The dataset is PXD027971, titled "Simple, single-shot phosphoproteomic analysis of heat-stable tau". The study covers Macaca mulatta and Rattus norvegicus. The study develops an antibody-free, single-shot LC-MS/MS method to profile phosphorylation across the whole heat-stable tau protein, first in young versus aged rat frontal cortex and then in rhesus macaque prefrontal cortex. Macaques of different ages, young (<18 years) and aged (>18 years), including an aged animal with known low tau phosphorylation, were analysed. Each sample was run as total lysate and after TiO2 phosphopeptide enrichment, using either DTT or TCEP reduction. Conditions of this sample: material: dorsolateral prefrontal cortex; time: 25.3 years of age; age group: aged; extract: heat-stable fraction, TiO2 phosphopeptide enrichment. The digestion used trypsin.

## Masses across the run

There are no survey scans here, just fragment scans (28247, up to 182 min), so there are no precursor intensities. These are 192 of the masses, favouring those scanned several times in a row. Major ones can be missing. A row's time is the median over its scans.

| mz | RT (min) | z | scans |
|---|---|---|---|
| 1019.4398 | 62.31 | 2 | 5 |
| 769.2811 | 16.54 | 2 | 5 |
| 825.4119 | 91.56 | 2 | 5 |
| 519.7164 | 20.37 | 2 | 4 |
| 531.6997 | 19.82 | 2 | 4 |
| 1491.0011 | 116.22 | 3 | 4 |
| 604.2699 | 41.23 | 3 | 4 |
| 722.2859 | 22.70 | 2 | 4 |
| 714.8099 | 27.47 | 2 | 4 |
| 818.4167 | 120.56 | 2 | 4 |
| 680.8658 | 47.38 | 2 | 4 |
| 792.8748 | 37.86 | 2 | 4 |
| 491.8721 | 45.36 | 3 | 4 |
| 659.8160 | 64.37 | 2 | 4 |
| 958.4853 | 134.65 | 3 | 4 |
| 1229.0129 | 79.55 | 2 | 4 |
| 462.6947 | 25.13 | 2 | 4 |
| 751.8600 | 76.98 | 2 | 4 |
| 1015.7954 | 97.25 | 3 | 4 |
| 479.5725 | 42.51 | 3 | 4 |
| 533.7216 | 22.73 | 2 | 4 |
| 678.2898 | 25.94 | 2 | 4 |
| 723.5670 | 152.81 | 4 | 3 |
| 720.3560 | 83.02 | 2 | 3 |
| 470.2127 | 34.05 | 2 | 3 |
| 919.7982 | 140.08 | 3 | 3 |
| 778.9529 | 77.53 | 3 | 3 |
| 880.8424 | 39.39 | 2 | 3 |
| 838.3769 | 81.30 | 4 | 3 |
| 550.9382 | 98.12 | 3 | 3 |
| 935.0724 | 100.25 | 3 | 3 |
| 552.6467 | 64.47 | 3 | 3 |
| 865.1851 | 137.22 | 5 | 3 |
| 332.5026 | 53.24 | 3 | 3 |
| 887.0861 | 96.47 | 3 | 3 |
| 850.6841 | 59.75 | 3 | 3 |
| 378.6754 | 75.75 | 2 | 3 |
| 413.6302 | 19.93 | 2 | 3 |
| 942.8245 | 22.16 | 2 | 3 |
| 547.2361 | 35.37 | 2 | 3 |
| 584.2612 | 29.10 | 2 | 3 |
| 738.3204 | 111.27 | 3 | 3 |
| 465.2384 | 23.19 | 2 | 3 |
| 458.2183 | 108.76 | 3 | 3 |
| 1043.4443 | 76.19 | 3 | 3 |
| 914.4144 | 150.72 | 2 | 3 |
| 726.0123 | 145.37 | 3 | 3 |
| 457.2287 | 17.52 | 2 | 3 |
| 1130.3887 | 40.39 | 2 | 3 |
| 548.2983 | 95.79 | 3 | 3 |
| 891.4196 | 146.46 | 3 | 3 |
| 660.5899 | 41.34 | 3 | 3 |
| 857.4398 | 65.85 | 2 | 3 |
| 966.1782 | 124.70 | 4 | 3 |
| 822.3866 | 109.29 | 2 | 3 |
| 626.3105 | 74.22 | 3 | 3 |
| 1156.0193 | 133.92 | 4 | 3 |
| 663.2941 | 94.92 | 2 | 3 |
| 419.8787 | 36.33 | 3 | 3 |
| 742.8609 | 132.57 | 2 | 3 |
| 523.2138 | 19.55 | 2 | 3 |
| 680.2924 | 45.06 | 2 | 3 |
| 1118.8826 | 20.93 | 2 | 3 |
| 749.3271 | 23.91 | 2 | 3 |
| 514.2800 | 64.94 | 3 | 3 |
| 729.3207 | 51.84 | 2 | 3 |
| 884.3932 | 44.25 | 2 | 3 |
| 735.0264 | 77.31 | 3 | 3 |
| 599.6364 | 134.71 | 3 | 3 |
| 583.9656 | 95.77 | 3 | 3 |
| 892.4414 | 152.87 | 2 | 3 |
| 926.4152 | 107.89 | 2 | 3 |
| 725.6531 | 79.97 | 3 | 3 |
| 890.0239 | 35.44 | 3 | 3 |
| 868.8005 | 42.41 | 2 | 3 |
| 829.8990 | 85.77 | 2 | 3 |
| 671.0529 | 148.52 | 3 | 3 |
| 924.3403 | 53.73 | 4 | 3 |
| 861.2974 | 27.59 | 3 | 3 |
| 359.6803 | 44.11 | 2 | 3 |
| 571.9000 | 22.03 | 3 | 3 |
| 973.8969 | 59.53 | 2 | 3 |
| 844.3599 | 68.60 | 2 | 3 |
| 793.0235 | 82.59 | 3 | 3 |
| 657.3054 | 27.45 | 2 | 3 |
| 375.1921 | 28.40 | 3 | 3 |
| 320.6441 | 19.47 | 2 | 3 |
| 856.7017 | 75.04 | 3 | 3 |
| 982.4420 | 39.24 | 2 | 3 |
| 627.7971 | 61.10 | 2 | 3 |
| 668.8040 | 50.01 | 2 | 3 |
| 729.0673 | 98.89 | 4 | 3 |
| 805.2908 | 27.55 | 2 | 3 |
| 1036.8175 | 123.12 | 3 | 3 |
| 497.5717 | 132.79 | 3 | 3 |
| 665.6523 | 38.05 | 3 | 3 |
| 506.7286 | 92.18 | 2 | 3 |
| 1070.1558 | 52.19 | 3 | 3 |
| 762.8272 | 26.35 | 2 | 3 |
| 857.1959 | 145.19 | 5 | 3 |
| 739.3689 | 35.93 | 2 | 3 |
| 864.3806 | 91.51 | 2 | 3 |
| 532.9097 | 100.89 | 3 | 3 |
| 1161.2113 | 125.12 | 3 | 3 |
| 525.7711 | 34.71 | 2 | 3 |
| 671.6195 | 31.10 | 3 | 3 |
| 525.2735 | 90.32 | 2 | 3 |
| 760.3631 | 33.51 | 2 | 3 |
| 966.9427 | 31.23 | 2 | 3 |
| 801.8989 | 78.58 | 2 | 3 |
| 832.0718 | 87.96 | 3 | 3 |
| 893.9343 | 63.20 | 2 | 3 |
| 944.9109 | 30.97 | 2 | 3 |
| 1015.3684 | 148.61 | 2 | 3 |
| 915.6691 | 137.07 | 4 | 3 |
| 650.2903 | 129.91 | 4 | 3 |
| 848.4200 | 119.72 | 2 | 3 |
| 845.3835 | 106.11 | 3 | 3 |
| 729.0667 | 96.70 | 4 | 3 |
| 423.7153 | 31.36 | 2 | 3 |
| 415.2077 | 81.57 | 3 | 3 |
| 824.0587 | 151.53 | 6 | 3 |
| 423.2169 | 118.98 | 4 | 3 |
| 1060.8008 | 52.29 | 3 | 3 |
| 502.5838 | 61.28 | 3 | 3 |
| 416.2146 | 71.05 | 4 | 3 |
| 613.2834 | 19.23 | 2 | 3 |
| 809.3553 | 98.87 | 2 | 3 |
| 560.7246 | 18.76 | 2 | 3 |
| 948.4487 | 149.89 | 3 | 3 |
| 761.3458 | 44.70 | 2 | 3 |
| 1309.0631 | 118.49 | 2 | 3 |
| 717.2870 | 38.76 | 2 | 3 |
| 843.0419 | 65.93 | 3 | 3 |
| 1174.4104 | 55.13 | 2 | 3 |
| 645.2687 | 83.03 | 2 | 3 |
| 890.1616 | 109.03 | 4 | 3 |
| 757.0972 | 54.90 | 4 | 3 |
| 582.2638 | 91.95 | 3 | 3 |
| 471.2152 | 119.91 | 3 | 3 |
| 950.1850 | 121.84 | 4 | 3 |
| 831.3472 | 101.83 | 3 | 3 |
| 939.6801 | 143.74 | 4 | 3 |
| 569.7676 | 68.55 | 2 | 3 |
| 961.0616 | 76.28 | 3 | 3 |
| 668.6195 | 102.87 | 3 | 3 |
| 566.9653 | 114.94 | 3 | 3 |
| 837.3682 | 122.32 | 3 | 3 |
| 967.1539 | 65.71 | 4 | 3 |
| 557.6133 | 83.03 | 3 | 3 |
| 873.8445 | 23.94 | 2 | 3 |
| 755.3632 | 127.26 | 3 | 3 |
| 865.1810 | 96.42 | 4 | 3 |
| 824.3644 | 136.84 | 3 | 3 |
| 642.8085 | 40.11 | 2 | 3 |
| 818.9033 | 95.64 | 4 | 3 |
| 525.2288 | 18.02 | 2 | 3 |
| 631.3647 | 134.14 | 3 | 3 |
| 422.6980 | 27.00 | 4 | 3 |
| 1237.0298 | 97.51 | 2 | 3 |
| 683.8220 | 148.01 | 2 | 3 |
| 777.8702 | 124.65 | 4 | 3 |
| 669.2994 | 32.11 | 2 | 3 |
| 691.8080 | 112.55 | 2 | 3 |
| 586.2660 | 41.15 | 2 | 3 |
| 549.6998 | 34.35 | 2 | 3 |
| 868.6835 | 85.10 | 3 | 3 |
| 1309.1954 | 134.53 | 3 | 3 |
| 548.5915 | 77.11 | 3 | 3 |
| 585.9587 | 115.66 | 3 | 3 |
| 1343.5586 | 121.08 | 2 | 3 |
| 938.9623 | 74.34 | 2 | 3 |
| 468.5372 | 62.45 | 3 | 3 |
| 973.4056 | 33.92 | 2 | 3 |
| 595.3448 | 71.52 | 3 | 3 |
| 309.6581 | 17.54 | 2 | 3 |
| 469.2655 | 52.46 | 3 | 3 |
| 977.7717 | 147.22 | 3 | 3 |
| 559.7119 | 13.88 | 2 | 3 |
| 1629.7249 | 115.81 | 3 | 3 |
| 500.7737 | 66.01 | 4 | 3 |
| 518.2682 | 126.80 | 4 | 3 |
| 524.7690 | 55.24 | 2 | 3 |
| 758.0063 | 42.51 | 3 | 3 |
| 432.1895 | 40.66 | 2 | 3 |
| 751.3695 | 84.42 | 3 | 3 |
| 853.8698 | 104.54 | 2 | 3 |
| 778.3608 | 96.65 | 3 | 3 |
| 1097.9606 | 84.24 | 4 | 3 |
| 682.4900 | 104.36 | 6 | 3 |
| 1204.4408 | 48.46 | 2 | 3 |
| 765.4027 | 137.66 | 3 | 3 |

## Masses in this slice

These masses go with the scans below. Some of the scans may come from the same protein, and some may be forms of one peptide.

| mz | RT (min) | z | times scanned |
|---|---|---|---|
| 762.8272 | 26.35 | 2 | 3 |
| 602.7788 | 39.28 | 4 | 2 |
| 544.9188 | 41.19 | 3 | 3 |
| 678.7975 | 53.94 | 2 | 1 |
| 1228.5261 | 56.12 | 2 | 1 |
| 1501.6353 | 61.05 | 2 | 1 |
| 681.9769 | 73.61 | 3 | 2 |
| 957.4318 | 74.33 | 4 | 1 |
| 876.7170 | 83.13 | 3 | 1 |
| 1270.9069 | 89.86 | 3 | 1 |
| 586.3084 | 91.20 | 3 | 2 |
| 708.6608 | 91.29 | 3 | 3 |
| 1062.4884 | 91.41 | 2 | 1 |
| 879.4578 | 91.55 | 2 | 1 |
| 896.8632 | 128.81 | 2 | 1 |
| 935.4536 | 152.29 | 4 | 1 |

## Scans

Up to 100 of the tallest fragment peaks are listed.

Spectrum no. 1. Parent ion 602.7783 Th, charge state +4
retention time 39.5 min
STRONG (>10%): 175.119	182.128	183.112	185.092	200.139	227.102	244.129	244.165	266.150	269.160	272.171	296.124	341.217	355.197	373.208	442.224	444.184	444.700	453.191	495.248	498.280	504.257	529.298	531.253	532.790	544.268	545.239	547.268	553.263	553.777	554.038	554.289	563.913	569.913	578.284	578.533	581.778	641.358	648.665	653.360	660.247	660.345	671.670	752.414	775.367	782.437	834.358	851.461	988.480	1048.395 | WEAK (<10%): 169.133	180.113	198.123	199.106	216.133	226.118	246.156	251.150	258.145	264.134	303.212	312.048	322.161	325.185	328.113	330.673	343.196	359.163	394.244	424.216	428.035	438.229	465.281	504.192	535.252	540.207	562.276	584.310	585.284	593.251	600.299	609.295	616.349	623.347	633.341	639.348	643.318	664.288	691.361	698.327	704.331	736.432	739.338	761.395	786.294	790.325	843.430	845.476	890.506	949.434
Annotated peaks: none made
Match: none found

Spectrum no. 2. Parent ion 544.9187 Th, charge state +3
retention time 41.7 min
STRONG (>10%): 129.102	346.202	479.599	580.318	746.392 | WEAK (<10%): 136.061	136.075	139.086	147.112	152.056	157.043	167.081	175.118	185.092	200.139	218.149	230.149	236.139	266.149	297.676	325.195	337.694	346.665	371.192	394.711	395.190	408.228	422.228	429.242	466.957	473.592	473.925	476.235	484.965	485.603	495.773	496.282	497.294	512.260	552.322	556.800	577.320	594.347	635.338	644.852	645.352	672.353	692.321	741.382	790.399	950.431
Annotated peaks:
y1	175.118
y5	692.321
y5²⁺	346.665
y6²⁺	395.190
b3	325.195
b6	580.318
y4-H3PO4	497.294
y5-H3PO4	594.347
y5-H3PO4²⁺	297.676
y6-H3PO4²⁺	346.202
b8-H3PO4	746.392
b9-H3PO4²⁺	422.228
a6	552.322
precursor-H3PO4³⁺	512.260
Match: APRPSAPS[Phospho]PPPRS[Phospho]R (90%)
From: LysM and putative peptidoglycan-binding domain-containing protein 2 (LYSMD2, H9FSH5)

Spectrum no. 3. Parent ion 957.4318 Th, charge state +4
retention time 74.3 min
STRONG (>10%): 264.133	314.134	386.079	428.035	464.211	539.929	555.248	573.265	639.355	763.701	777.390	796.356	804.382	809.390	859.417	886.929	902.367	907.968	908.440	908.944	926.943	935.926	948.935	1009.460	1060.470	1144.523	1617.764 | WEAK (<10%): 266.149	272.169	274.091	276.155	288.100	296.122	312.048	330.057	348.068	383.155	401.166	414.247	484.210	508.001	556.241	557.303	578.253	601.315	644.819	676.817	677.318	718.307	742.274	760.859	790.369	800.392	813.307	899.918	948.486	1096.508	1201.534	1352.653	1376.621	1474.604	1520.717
Annotated peaks:
y4	414.247
y6	639.355
y13	1352.653
y13²⁺	676.817
y15	1520.717
y15²⁺	760.859
y16	1617.764
y16²⁺	809.390
y16³⁺	539.929
b7	573.265
b16	1474.604
y13-CH4SO²⁺	644.819
y16-CH4SO²⁺	777.390
y16-H2O²⁺	800.392
b6-H2O	484.210
b7-H2O	555.248
b7-NH3	556.241
b16-H3PO4	1376.621
internal APP	266.149
internal PES-H2O	296.122
internal PES	314.134
internal PESS	401.166
y13²⁺+i	677.318
Match: AGQGTSAPPEAS[Phospho]PTAAPESSTSFPPAPTSGM[Oxidation]SHPQPAAR (40%)
From: UV excision repair protein RAD23 (RAD23A, G7NLC4), if the peptide is right

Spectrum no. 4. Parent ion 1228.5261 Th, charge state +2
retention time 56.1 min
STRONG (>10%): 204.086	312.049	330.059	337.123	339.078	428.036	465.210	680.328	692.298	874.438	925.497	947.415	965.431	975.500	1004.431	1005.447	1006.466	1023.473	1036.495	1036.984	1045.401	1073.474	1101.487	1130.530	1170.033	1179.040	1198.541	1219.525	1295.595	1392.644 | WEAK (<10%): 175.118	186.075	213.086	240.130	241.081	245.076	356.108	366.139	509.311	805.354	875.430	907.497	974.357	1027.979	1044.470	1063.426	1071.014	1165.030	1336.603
Annotated peaks:
y4	465.210
y9	1004.431
y10	1101.487
y11	1198.541
y12	1295.595
y13	1392.644
y19²⁺	1036.495
b9	1063.426
y19-NH3²⁺	1027.979
y20-H3PO4²⁺	1071.014
b8-H2O	974.357
b9-H3PO4	965.431
b9-H2O	1045.401
precursor-H3PO4²⁺	1179.040
precursor-NH3²⁺	1219.525
Match: ESS[Phospho]PPREEAPPPPPPTEDSC[Carbamidomethyl]AK at M+1 (75%); alternatively ES[Phospho]SPPREEAPPPPPPTEDSC[Carbamidomethyl]AK at M+1 (15%)
From: DNA-binding protein SATB (SATB2, H9EQF6)

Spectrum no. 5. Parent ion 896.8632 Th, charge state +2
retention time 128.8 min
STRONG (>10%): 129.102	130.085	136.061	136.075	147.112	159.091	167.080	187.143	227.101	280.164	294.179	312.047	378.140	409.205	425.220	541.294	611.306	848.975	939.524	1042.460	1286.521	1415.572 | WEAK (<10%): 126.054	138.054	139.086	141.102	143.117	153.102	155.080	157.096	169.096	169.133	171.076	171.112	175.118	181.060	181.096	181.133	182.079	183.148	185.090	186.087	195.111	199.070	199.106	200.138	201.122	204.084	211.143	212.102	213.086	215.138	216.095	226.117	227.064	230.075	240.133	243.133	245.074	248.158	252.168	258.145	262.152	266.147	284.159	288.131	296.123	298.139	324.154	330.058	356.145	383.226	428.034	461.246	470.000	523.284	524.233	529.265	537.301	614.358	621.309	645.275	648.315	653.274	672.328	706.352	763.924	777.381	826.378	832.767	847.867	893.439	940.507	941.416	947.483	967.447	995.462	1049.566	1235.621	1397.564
Annotated peaks:
y1	147.112
y2	294.179
y3	425.220
y4	611.306
y6	826.378
y7	941.416
y8	1042.460
y10	1286.521
y11	1415.572
b3	378.140
y1-H2O	129.102
y1-NH3	130.085
y11-H2O	1397.564
b2-H3PO4	167.080
b3-H3PO4	280.164
b4-H3PO4	409.205
b5-H3PO4	524.233
b6-H3PO4	653.274
precursor-H3PO4²⁺	847.867
internal PL-CO	183.148
internal PL	211.143
internal LE-CO	215.138
internal NT	216.095
internal ED-H2O	227.064
internal DN	230.075
internal LE	243.133
internal ED	245.074
internal TW	288.131
imm W	159.091
Match: S[Phospho]PLEDETDNTWMFK (99%)
From: Tankyrase 1-binding protein C-terminal domain-containing protein (EGK_02883, G7N3G3)

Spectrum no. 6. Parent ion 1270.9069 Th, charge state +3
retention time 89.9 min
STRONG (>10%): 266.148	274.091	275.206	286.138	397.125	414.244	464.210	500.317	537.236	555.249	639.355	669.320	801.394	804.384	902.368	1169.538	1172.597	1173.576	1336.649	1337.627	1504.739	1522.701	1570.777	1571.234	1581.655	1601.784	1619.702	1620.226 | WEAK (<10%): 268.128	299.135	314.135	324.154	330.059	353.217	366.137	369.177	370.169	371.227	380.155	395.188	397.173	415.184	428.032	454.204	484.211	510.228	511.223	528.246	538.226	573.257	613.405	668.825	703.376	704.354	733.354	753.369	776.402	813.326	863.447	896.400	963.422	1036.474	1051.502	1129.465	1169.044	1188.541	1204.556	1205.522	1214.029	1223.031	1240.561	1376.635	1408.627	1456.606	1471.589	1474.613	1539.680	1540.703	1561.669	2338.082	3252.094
Annotated peaks:
y4	414.244
y6	639.355
y7	776.402
y8	863.447
y10	1051.502
y13	1336.649
y13²⁺	668.825
y14²⁺	704.354
y15	1504.739
y16	1601.784
y16²⁺	801.394
y23²⁺	1169.044
y24²⁺	1204.556
y30²⁺	1522.701
y31²⁺	1571.234
y32²⁺	1619.702
b7	573.257
b10	896.400
b16	1474.613
b6-H2O	484.211
b7-H2O	555.249
b12-H3PO4	1036.474
b16-H3PO4	1376.635
b16-H2O	1456.606
internal APP	266.148
internal PTS-H2O	268.128
internal PTS	286.138
internal PES	314.135
internal PPE	324.154
internal AAPE	369.177
internal APPE	395.188
y23²⁺+i	1169.538
Match: AGQGTSAPPEAS[Phospho]PTAAPESSTSFPPAPTSGMSHPQPAAR (85%)
From: UV excision repair protein RAD23 (RAD23A, G7NLC4)

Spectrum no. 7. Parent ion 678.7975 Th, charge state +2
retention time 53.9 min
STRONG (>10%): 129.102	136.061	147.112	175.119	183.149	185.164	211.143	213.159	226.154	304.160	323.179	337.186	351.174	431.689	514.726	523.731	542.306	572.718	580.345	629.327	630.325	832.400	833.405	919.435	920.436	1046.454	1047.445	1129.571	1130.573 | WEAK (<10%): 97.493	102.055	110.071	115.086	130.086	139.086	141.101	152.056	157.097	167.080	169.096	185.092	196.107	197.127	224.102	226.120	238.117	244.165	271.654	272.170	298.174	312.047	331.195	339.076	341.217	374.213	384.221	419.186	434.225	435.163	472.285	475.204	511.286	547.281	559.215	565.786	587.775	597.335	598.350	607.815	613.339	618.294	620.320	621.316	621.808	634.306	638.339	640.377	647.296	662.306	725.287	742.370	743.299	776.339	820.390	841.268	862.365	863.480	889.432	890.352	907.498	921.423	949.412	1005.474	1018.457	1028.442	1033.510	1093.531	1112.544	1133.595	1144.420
Annotated peaks:
y1	175.119
y2	304.160
y3	419.186
y4	547.281
y5	662.306
y9	1144.420
y9²⁺	572.718
b2	213.159
y7-H3PO4	862.365
y7-H3PO4²⁺	431.689
y8-H3PO4²⁺	475.204
y9-H3PO4	1046.454
y9-H3PO4²⁺	523.731
a2	185.164
internal LPS	298.174
imm E	102.055
Match: VLPSS[Phospho]MDKDER (98%)
From: Tankyrase 1-binding protein C-terminal domain-containing protein (EGK_02883, G7N3G3)

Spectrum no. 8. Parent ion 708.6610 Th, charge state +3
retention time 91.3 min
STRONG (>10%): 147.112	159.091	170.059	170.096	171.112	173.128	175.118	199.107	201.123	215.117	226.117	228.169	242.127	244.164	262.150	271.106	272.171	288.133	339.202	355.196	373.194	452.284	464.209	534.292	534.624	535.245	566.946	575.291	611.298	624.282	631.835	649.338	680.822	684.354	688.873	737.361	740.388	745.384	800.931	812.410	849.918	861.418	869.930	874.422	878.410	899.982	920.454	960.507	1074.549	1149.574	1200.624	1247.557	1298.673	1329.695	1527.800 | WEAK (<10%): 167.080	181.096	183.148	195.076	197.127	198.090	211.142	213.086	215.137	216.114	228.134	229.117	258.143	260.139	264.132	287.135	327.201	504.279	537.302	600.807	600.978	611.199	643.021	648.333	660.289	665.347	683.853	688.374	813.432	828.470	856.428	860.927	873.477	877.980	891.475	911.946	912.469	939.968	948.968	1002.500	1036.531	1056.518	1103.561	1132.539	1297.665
Annotated peaks:
y1	175.118
y2	262.150
y4	464.209
y5	535.245
y6	648.333
y7	745.384
y7²⁺	373.194
y8	874.422
y10	1103.561
y11	1200.624
y11²⁺	600.807
y12	1297.665
y12²⁺	649.338
y16²⁺	861.418
b2	288.133
b6	660.289
y13-H3PO4²⁺	683.853
y14-H3PO4²⁺	740.388
y16-H3PO4²⁺	812.410
y17-H3PO4²⁺	869.930
y18-H3PO4²⁺	920.454
a2	260.139
internal GSL	258.143
internal PTK	327.201
internal KEP	355.196
imm W	159.091
Match: WTDGSLS[Phospho]PPTKEPLASDSR (99%)
From: Rho guanine nucleotide exchange factor 11 (ARHGEF11, G7ME17)

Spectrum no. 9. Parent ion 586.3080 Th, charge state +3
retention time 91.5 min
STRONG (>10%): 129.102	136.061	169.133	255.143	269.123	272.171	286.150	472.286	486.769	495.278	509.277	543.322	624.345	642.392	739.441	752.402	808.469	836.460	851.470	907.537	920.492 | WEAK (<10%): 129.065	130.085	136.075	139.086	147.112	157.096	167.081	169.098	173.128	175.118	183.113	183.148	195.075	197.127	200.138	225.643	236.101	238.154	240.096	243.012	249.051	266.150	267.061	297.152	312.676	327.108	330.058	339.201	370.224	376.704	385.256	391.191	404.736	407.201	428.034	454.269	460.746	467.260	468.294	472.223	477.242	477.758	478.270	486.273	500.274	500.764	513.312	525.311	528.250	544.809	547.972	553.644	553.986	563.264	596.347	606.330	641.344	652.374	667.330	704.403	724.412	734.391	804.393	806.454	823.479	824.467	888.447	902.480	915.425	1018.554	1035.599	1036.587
Annotated peaks:
y1	175.118
y2	272.171
y3	385.256
y4	472.286
y5	543.322
y6	642.392
y7	739.441
y7²⁺	370.224
b2	286.150
b5	624.345
b5²⁺	312.676
b6	752.402
b6²⁺	376.704
b7	851.470
y2-NH3	255.143
y5-H2O	525.311
y8-H3PO4	808.469
y8-H3PO4²⁺	404.736
y9-H3PO4	907.537
y10-H3PO4	1035.599
b2-NH3	269.123
b4-H2O	478.270
b5-H2O	606.330
b6-H2O	734.391
b8-H3PO4	920.492
b8-H3PO4²⁺	460.746
b9-H3PO4²⁺	509.277
a5	596.347
a6	724.412
a7	823.479
precursor-H3PO4³⁺	553.644
internal PV-CO	169.133
internal PV	197.127
internal PLQ	339.201
internal PLQQ	467.260
Match: ERPLQQVS[Phospho]PVASIPR (99%)
From: Tankyrase 1-binding protein C-terminal domain-containing protein (EGK_02883, G7N3G3)

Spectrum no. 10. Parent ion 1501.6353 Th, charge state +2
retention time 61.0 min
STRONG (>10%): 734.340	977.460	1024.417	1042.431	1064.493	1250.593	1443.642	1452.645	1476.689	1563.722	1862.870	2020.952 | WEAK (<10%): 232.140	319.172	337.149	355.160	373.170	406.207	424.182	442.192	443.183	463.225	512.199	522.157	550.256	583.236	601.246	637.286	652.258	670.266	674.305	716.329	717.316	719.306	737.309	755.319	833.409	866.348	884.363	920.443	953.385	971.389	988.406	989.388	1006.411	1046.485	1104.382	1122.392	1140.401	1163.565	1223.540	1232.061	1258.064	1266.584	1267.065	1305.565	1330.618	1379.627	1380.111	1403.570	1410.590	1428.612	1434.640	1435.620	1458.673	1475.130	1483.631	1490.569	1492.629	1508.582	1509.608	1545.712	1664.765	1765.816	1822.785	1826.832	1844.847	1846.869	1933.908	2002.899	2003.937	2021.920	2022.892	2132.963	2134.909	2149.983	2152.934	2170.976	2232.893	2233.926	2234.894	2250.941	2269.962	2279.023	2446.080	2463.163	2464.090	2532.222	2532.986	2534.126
Annotated peaks:
y2	232.140
y3	319.172
y4	406.207
y5	463.225
y6	550.256
y7	637.286
y8	734.340
y9	833.409
y10	920.443
y11	977.460
y12	1064.493
y13	1163.565
y14	1250.593
y15	1379.627
y16	1476.689
y17	1563.722
y18	1664.765
y19	1765.816
y20	1862.870
y21	1933.908
y22	2020.952
y23	2149.983
y24	2279.023
y26²⁺	1232.061
b3	373.170
b10	1140.401
y8-H2O	716.329
y8-NH3	717.316
y12-H2O	1046.485
y16-H2O	1458.673
y17-H2O	1545.712
y20-H2O	1844.847
y23-NH3	2132.963
y26-NH3	2446.080
y26-NH3²⁺	1223.540
y28-H3PO4²⁺	1330.618
b3-H2O	355.160
b4-H3PO4	442.192
b4-H2O	522.157
b7-H3PO4	755.319
b8-H3PO4	884.363
b9-H3PO4	971.389
b10-H3PO4	1042.431
b10-H2O	1122.392
b14-H3PO4	1428.612
b14-H2O	1508.582
b22-H3PO4	2170.976
b22-H2O	2250.941
precursor-H3PO4²⁺	1452.645
precursor-H2O²⁺	1492.629
internal PSEESA	601.246
Match: EDKS[Phospho]PSEESAPTTSPESVSGSVPSSGSSGR (99%)
From: UV excision repair protein RAD23 (RAD23A, G7NLC4)

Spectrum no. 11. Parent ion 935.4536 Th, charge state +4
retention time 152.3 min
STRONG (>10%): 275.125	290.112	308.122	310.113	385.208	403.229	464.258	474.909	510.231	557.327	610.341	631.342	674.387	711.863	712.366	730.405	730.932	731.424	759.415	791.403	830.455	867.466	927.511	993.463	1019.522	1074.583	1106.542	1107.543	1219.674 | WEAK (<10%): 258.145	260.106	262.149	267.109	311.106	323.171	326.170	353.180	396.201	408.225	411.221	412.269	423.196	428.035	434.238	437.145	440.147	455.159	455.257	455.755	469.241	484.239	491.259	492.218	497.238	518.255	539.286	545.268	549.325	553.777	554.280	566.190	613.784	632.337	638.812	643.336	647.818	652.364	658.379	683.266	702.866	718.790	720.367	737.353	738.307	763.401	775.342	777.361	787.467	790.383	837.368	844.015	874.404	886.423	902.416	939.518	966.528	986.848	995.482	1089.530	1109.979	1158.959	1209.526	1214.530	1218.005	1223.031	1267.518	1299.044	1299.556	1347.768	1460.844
Annotated peaks:
y3	403.229
y4	518.255
y5	631.342
y6	730.405
y7	867.466
y7²⁺	434.238
y8	966.528
y11	1219.674
y11²⁺	610.341
y12	1347.768
y12²⁺	674.387
y13	1460.844
y13²⁺	730.932
y14²⁺	787.467
y15²⁺	844.015
b3	308.122
b4	455.159
b6	683.266
b3-H2O	290.112
b4-H2O	437.145
b5-H2O	566.190
b22-H2O²⁺	1299.556
internal YM[Oxidation]E	440.147
Match: GSYM[Oxidation]EVEDNRS[Phospho]QVETDDLILKPGVVHVIDIDR at M+1 (55%); alternatively GSYM[Oxidation]EVEDNRSQVET[Phospho]DDLILKPGVVHVIDIDR at M+1 (30%)
From: Aquaporin-4 (EGK_09598, A0A8J8YNJ5)

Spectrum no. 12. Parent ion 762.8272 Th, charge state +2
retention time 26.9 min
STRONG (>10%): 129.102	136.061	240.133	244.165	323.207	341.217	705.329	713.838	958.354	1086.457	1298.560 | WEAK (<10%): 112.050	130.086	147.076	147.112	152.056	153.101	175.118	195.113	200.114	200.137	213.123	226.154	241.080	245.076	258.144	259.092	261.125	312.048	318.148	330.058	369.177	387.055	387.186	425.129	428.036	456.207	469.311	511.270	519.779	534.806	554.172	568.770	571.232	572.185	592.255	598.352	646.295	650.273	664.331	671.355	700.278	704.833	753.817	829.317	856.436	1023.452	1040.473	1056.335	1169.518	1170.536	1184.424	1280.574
Annotated peaks:
y1	147.112
y2	244.165
y3	341.217
y4	469.311
y5	598.352
y7	856.436
b2	258.144
b3	387.186
b8	1056.335
b9	1184.424
y1-H2O	129.102
y1-NH3	130.086
y2-H2O	226.154
y3-H2O	323.207
y10-H3PO4	1169.518
y11-H3PO4	1298.560
b2-H2O	240.133
b3-H2O	369.177
b4-H3PO4	456.207
b5-H3PO4	571.232
b6-H3PO4	700.278
b7-H3PO4	829.317
b8-H3PO4	958.354
b9-H3PO4	1086.457
b10-H3PO4²⁺	592.255
precursor-H3PO4²⁺	713.838
precursor-H2O²⁺	753.817
internal PP	195.113
internal EE-H2O	241.080
internal DE	245.076
internal EE	259.092
Match: KEES[Phospho]DEEEKPPK (99%)
From: Tankyrase 1-binding protein C-terminal domain-containing protein (EGK_02883, G7N3G3)

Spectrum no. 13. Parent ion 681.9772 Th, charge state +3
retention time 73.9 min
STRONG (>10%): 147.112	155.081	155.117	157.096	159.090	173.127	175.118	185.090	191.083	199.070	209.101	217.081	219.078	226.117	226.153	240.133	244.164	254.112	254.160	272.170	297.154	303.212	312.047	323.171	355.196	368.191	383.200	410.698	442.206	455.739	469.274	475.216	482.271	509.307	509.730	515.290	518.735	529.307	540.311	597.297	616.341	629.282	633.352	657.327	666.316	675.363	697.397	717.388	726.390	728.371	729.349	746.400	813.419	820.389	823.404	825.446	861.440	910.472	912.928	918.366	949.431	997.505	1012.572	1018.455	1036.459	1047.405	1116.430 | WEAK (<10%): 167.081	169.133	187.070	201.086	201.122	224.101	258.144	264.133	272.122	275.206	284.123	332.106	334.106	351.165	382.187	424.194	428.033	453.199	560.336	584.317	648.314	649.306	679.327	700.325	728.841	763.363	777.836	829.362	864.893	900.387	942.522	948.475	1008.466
Annotated peaks:
y1	147.112
y2	244.164
y4	469.274
y5	540.311
y6	726.390
y7	813.419
y8	910.472
y8²⁺	455.739
y9	997.505
b2	254.160
b3	383.200
b4	482.271
b5	597.297
b8	918.366
b9	1047.405
y2-H2O	226.153
y3-NH3	355.196
b6-H3PO4	666.316
b7-H3PO4	763.363
b7-H3PO4²⁺	382.187
b8-H3PO4	820.389
b8-H3PO4²⁺	410.698
b9-H3PO4	949.431
b9-H3PO4²⁺	475.216
b10-H3PO4	1036.459
b10-H2O	1116.430
b10-H3PO4²⁺	518.735
internal PG	155.081
internal SP-CO	157.096
internal SP-H2O	167.081
internal SP	185.090
internal GE	187.070
internal ES-H2O	199.070
internal ES	217.081
internal PQ	226.117
internal SPS-H2O	254.112
internal SPS	272.122
internal PGE	284.123
internal APQ	297.154
internal PQP	323.171
internal PSWA	442.206
imm W	159.090
Match: RPEVDS[Phospho]PGESPSWAPQPK (99%)
From: Tankyrase 1-binding protein C-terminal domain-containing protein (EGK_02883, G7N3G3)

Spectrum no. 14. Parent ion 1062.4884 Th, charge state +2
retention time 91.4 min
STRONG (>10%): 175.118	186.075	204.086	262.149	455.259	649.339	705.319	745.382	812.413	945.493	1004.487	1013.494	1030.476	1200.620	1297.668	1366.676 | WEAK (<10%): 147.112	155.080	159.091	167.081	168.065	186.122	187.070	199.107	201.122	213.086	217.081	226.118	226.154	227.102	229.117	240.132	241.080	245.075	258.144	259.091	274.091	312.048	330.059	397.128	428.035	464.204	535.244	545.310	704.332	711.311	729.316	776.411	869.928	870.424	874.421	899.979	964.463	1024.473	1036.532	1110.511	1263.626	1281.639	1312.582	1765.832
Same neutral mass as scan 8, at another charge and at about the same time. The peaks in common include scan 8's y2, y4, y5, y7, y8, y11, y12 and y12²⁺.
Annotated peaks:
y1	175.118
y2	262.149
y4	464.204
y5	535.244
y7	745.382
y8	874.421
y11	1200.620
y12	1297.668
y12²⁺	649.339
y13-H3PO4	1366.676
y16-H3PO4²⁺	812.413
y17-H3PO4²⁺	869.928
b7-H3PO4	729.316
b10-H3PO4	1024.473
precursor-H3PO4²⁺	1013.494
internal PT	199.107
internal SL	201.122
internal TD	217.081
internal EP	227.102
internal KE-H2O	240.132
internal KE	258.144
imm W	159.091
y17-H3PO4²⁺+i	870.424
Match: WTDGSLS[Phospho]PPTKEPLASDSR (95%)
From: Rho guanine nucleotide exchange factor 11 (ARHGEF11, G7ME17)

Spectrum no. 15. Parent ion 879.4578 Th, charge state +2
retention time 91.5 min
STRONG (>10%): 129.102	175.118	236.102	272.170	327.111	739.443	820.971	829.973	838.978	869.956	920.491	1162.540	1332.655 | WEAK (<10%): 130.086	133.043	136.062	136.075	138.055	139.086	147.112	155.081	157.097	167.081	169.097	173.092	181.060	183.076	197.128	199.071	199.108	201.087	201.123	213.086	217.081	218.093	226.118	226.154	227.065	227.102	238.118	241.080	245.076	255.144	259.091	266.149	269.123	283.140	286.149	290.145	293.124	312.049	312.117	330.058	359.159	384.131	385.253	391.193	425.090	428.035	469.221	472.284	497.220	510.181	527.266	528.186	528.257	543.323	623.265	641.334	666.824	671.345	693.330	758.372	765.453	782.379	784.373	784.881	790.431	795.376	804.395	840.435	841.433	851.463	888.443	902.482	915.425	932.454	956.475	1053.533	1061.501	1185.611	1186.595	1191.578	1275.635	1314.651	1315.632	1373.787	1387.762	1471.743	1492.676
Annotated peaks:
y1	175.118
y2	272.170
y3	385.253
y4	472.284
y5	543.323
y7	739.443
y13	1471.743
b2	286.149
b7	851.463
y2-NH3	255.144
y13-H3PO4	1373.787
y14-H3PO4²⁺	765.453
b2-NH3	269.123
b8-H3PO4	920.491
b13-H3PO4	1387.762
precursor-H3PO4²⁺	829.973
precursor-H2O²⁺	869.956
Match: ERPLQQVS[Phospho]PVASIPR at M+1 (99%)
From: Tankyrase 1-binding protein C-terminal domain-containing protein (EGK_02883, G7N3G3)

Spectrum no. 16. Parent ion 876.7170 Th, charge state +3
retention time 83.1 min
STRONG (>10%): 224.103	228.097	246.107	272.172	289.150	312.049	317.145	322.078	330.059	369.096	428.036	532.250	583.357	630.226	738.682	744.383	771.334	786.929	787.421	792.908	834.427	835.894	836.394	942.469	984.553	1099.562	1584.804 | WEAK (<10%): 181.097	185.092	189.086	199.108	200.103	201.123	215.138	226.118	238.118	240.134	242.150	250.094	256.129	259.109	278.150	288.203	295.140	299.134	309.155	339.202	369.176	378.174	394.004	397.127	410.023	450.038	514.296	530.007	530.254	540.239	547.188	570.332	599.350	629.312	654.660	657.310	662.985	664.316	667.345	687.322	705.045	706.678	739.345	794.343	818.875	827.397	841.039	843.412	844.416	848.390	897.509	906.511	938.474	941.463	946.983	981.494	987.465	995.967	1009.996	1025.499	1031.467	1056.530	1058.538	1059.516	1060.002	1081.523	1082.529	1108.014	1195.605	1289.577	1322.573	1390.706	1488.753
Annotated peaks:
y2	272.172
y5	583.357
y9	897.509
y10	984.553
y11	1099.562
y13²⁺	667.345
y14	1390.706
y15²⁺	744.383
y16	1584.804
y16²⁺	792.908
y19²⁺	995.967
b2	189.086
b3	246.107
b4	317.145
y11-NH3	1082.529
y17-H3PO4²⁺	834.427
y19-H3PO4²⁺	946.983
y19-NH3²⁺	987.465
b3-H2O	228.097
b4-H2O	299.134
b7-H3PO4	540.239
a4	289.150
internal GAP	226.118
internal PGS[Phospho]	322.078
internal PGS[Phospho]PQ	547.188
Match: TSGAPGS[Phospho]PQT[Phospho]PPGPHDSGGSLPLTPR (90%)
From: HEXIM P-TEFb complex subunit 2 (HEXIM2, A0A5F8A9M9)

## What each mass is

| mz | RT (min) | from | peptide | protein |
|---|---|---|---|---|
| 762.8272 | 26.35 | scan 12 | KEES[Phospho]DEEEKPPK | Tankyrase 1-binding protein C-terminal domain-containing protein (G7N3G3) |
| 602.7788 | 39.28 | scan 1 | unknown | - |
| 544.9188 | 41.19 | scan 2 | APRPSAPS[Phospho]PPPRS[Phospho]R | LYSMD2 |
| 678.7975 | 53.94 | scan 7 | VLPSS[Phospho]MDKDER | Tankyrase 1-binding protein C-terminal domain-containing protein (G7N3G3) |
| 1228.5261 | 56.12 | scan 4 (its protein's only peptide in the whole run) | ESS[Phospho]PPREEAPPPPPPTEDSC[Carbamidomethyl]AK at M+1 (site uncertain) | SATB2 (rests on one peptide) |
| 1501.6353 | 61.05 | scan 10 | EDKS[Phospho]PSEESAPTTSPESVSGSVPSSGSSGR | RAD23A |
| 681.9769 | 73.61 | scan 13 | RPEVDS[Phospho]PGESPSWAPQPK | Tankyrase 1-binding protein C-terminal domain-containing protein (G7N3G3) |
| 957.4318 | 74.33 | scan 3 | AGQGTSAPPEAS[Phospho]PTAAPESSTSFPPAPTSGM[Oxidation]SHPQPAAR (only a guess) | RAD23A, if the peptide is right |
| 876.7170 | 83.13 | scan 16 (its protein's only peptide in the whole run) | TSGAPGS[Phospho]PQT[Phospho]PPGPHDSGGSLPLTPR | HEXIM2 (rests on one peptide) |
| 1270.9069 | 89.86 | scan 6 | AGQGTSAPPEAS[Phospho]PTAAPESSTSFPPAPTSGMSHPQPAAR | RAD23A |
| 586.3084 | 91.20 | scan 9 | ERPLQQVS[Phospho]PVASIPR | Tankyrase 1-binding protein C-terminal domain-containing protein (G7N3G3) |
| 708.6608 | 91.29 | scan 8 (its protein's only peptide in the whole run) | WTDGSLS[Phospho]PPTKEPLASDSR | ARHGEF11 (rests on one peptide) |
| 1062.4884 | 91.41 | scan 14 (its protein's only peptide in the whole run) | WTDGSLS[Phospho]PPTKEPLASDSR | ARHGEF11 (rests on one peptide) |
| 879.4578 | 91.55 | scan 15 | ERPLQQVS[Phospho]PVASIPR at M+1 | Tankyrase 1-binding protein C-terminal domain-containing protein (G7N3G3) |
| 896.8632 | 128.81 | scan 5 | S[Phospho]PLEDETDNTWMFK | Tankyrase 1-binding protein C-terminal domain-containing protein (G7N3G3) |
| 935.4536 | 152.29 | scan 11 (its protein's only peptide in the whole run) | GSYM[Oxidation]EVEDNRS[Phospho]QVETDDLILKPGVVHVIDIDR at M+1 (site uncertain) | Aquaporin-4 (A0A8J8YNJ5) (rests on one peptide) |

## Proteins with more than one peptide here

- Scans 5, 7, 9, 12, 13 and 15: 5 peptides of Tankyrase 1-binding protein C-terminal domain-containing protein (EGK_02883, G7N3G3). These scans cover residues 1483-1497, 1677-1690, 1700-1711, 1741-1758 and 1773-1783 of its 1808 residues.
- Scans 6 and 10: 2 peptides of UV excision repair protein RAD23 (RAD23A, G7NLC4). These scans cover residues 81-149 of its 363 residues. Scan 3 may belong here too.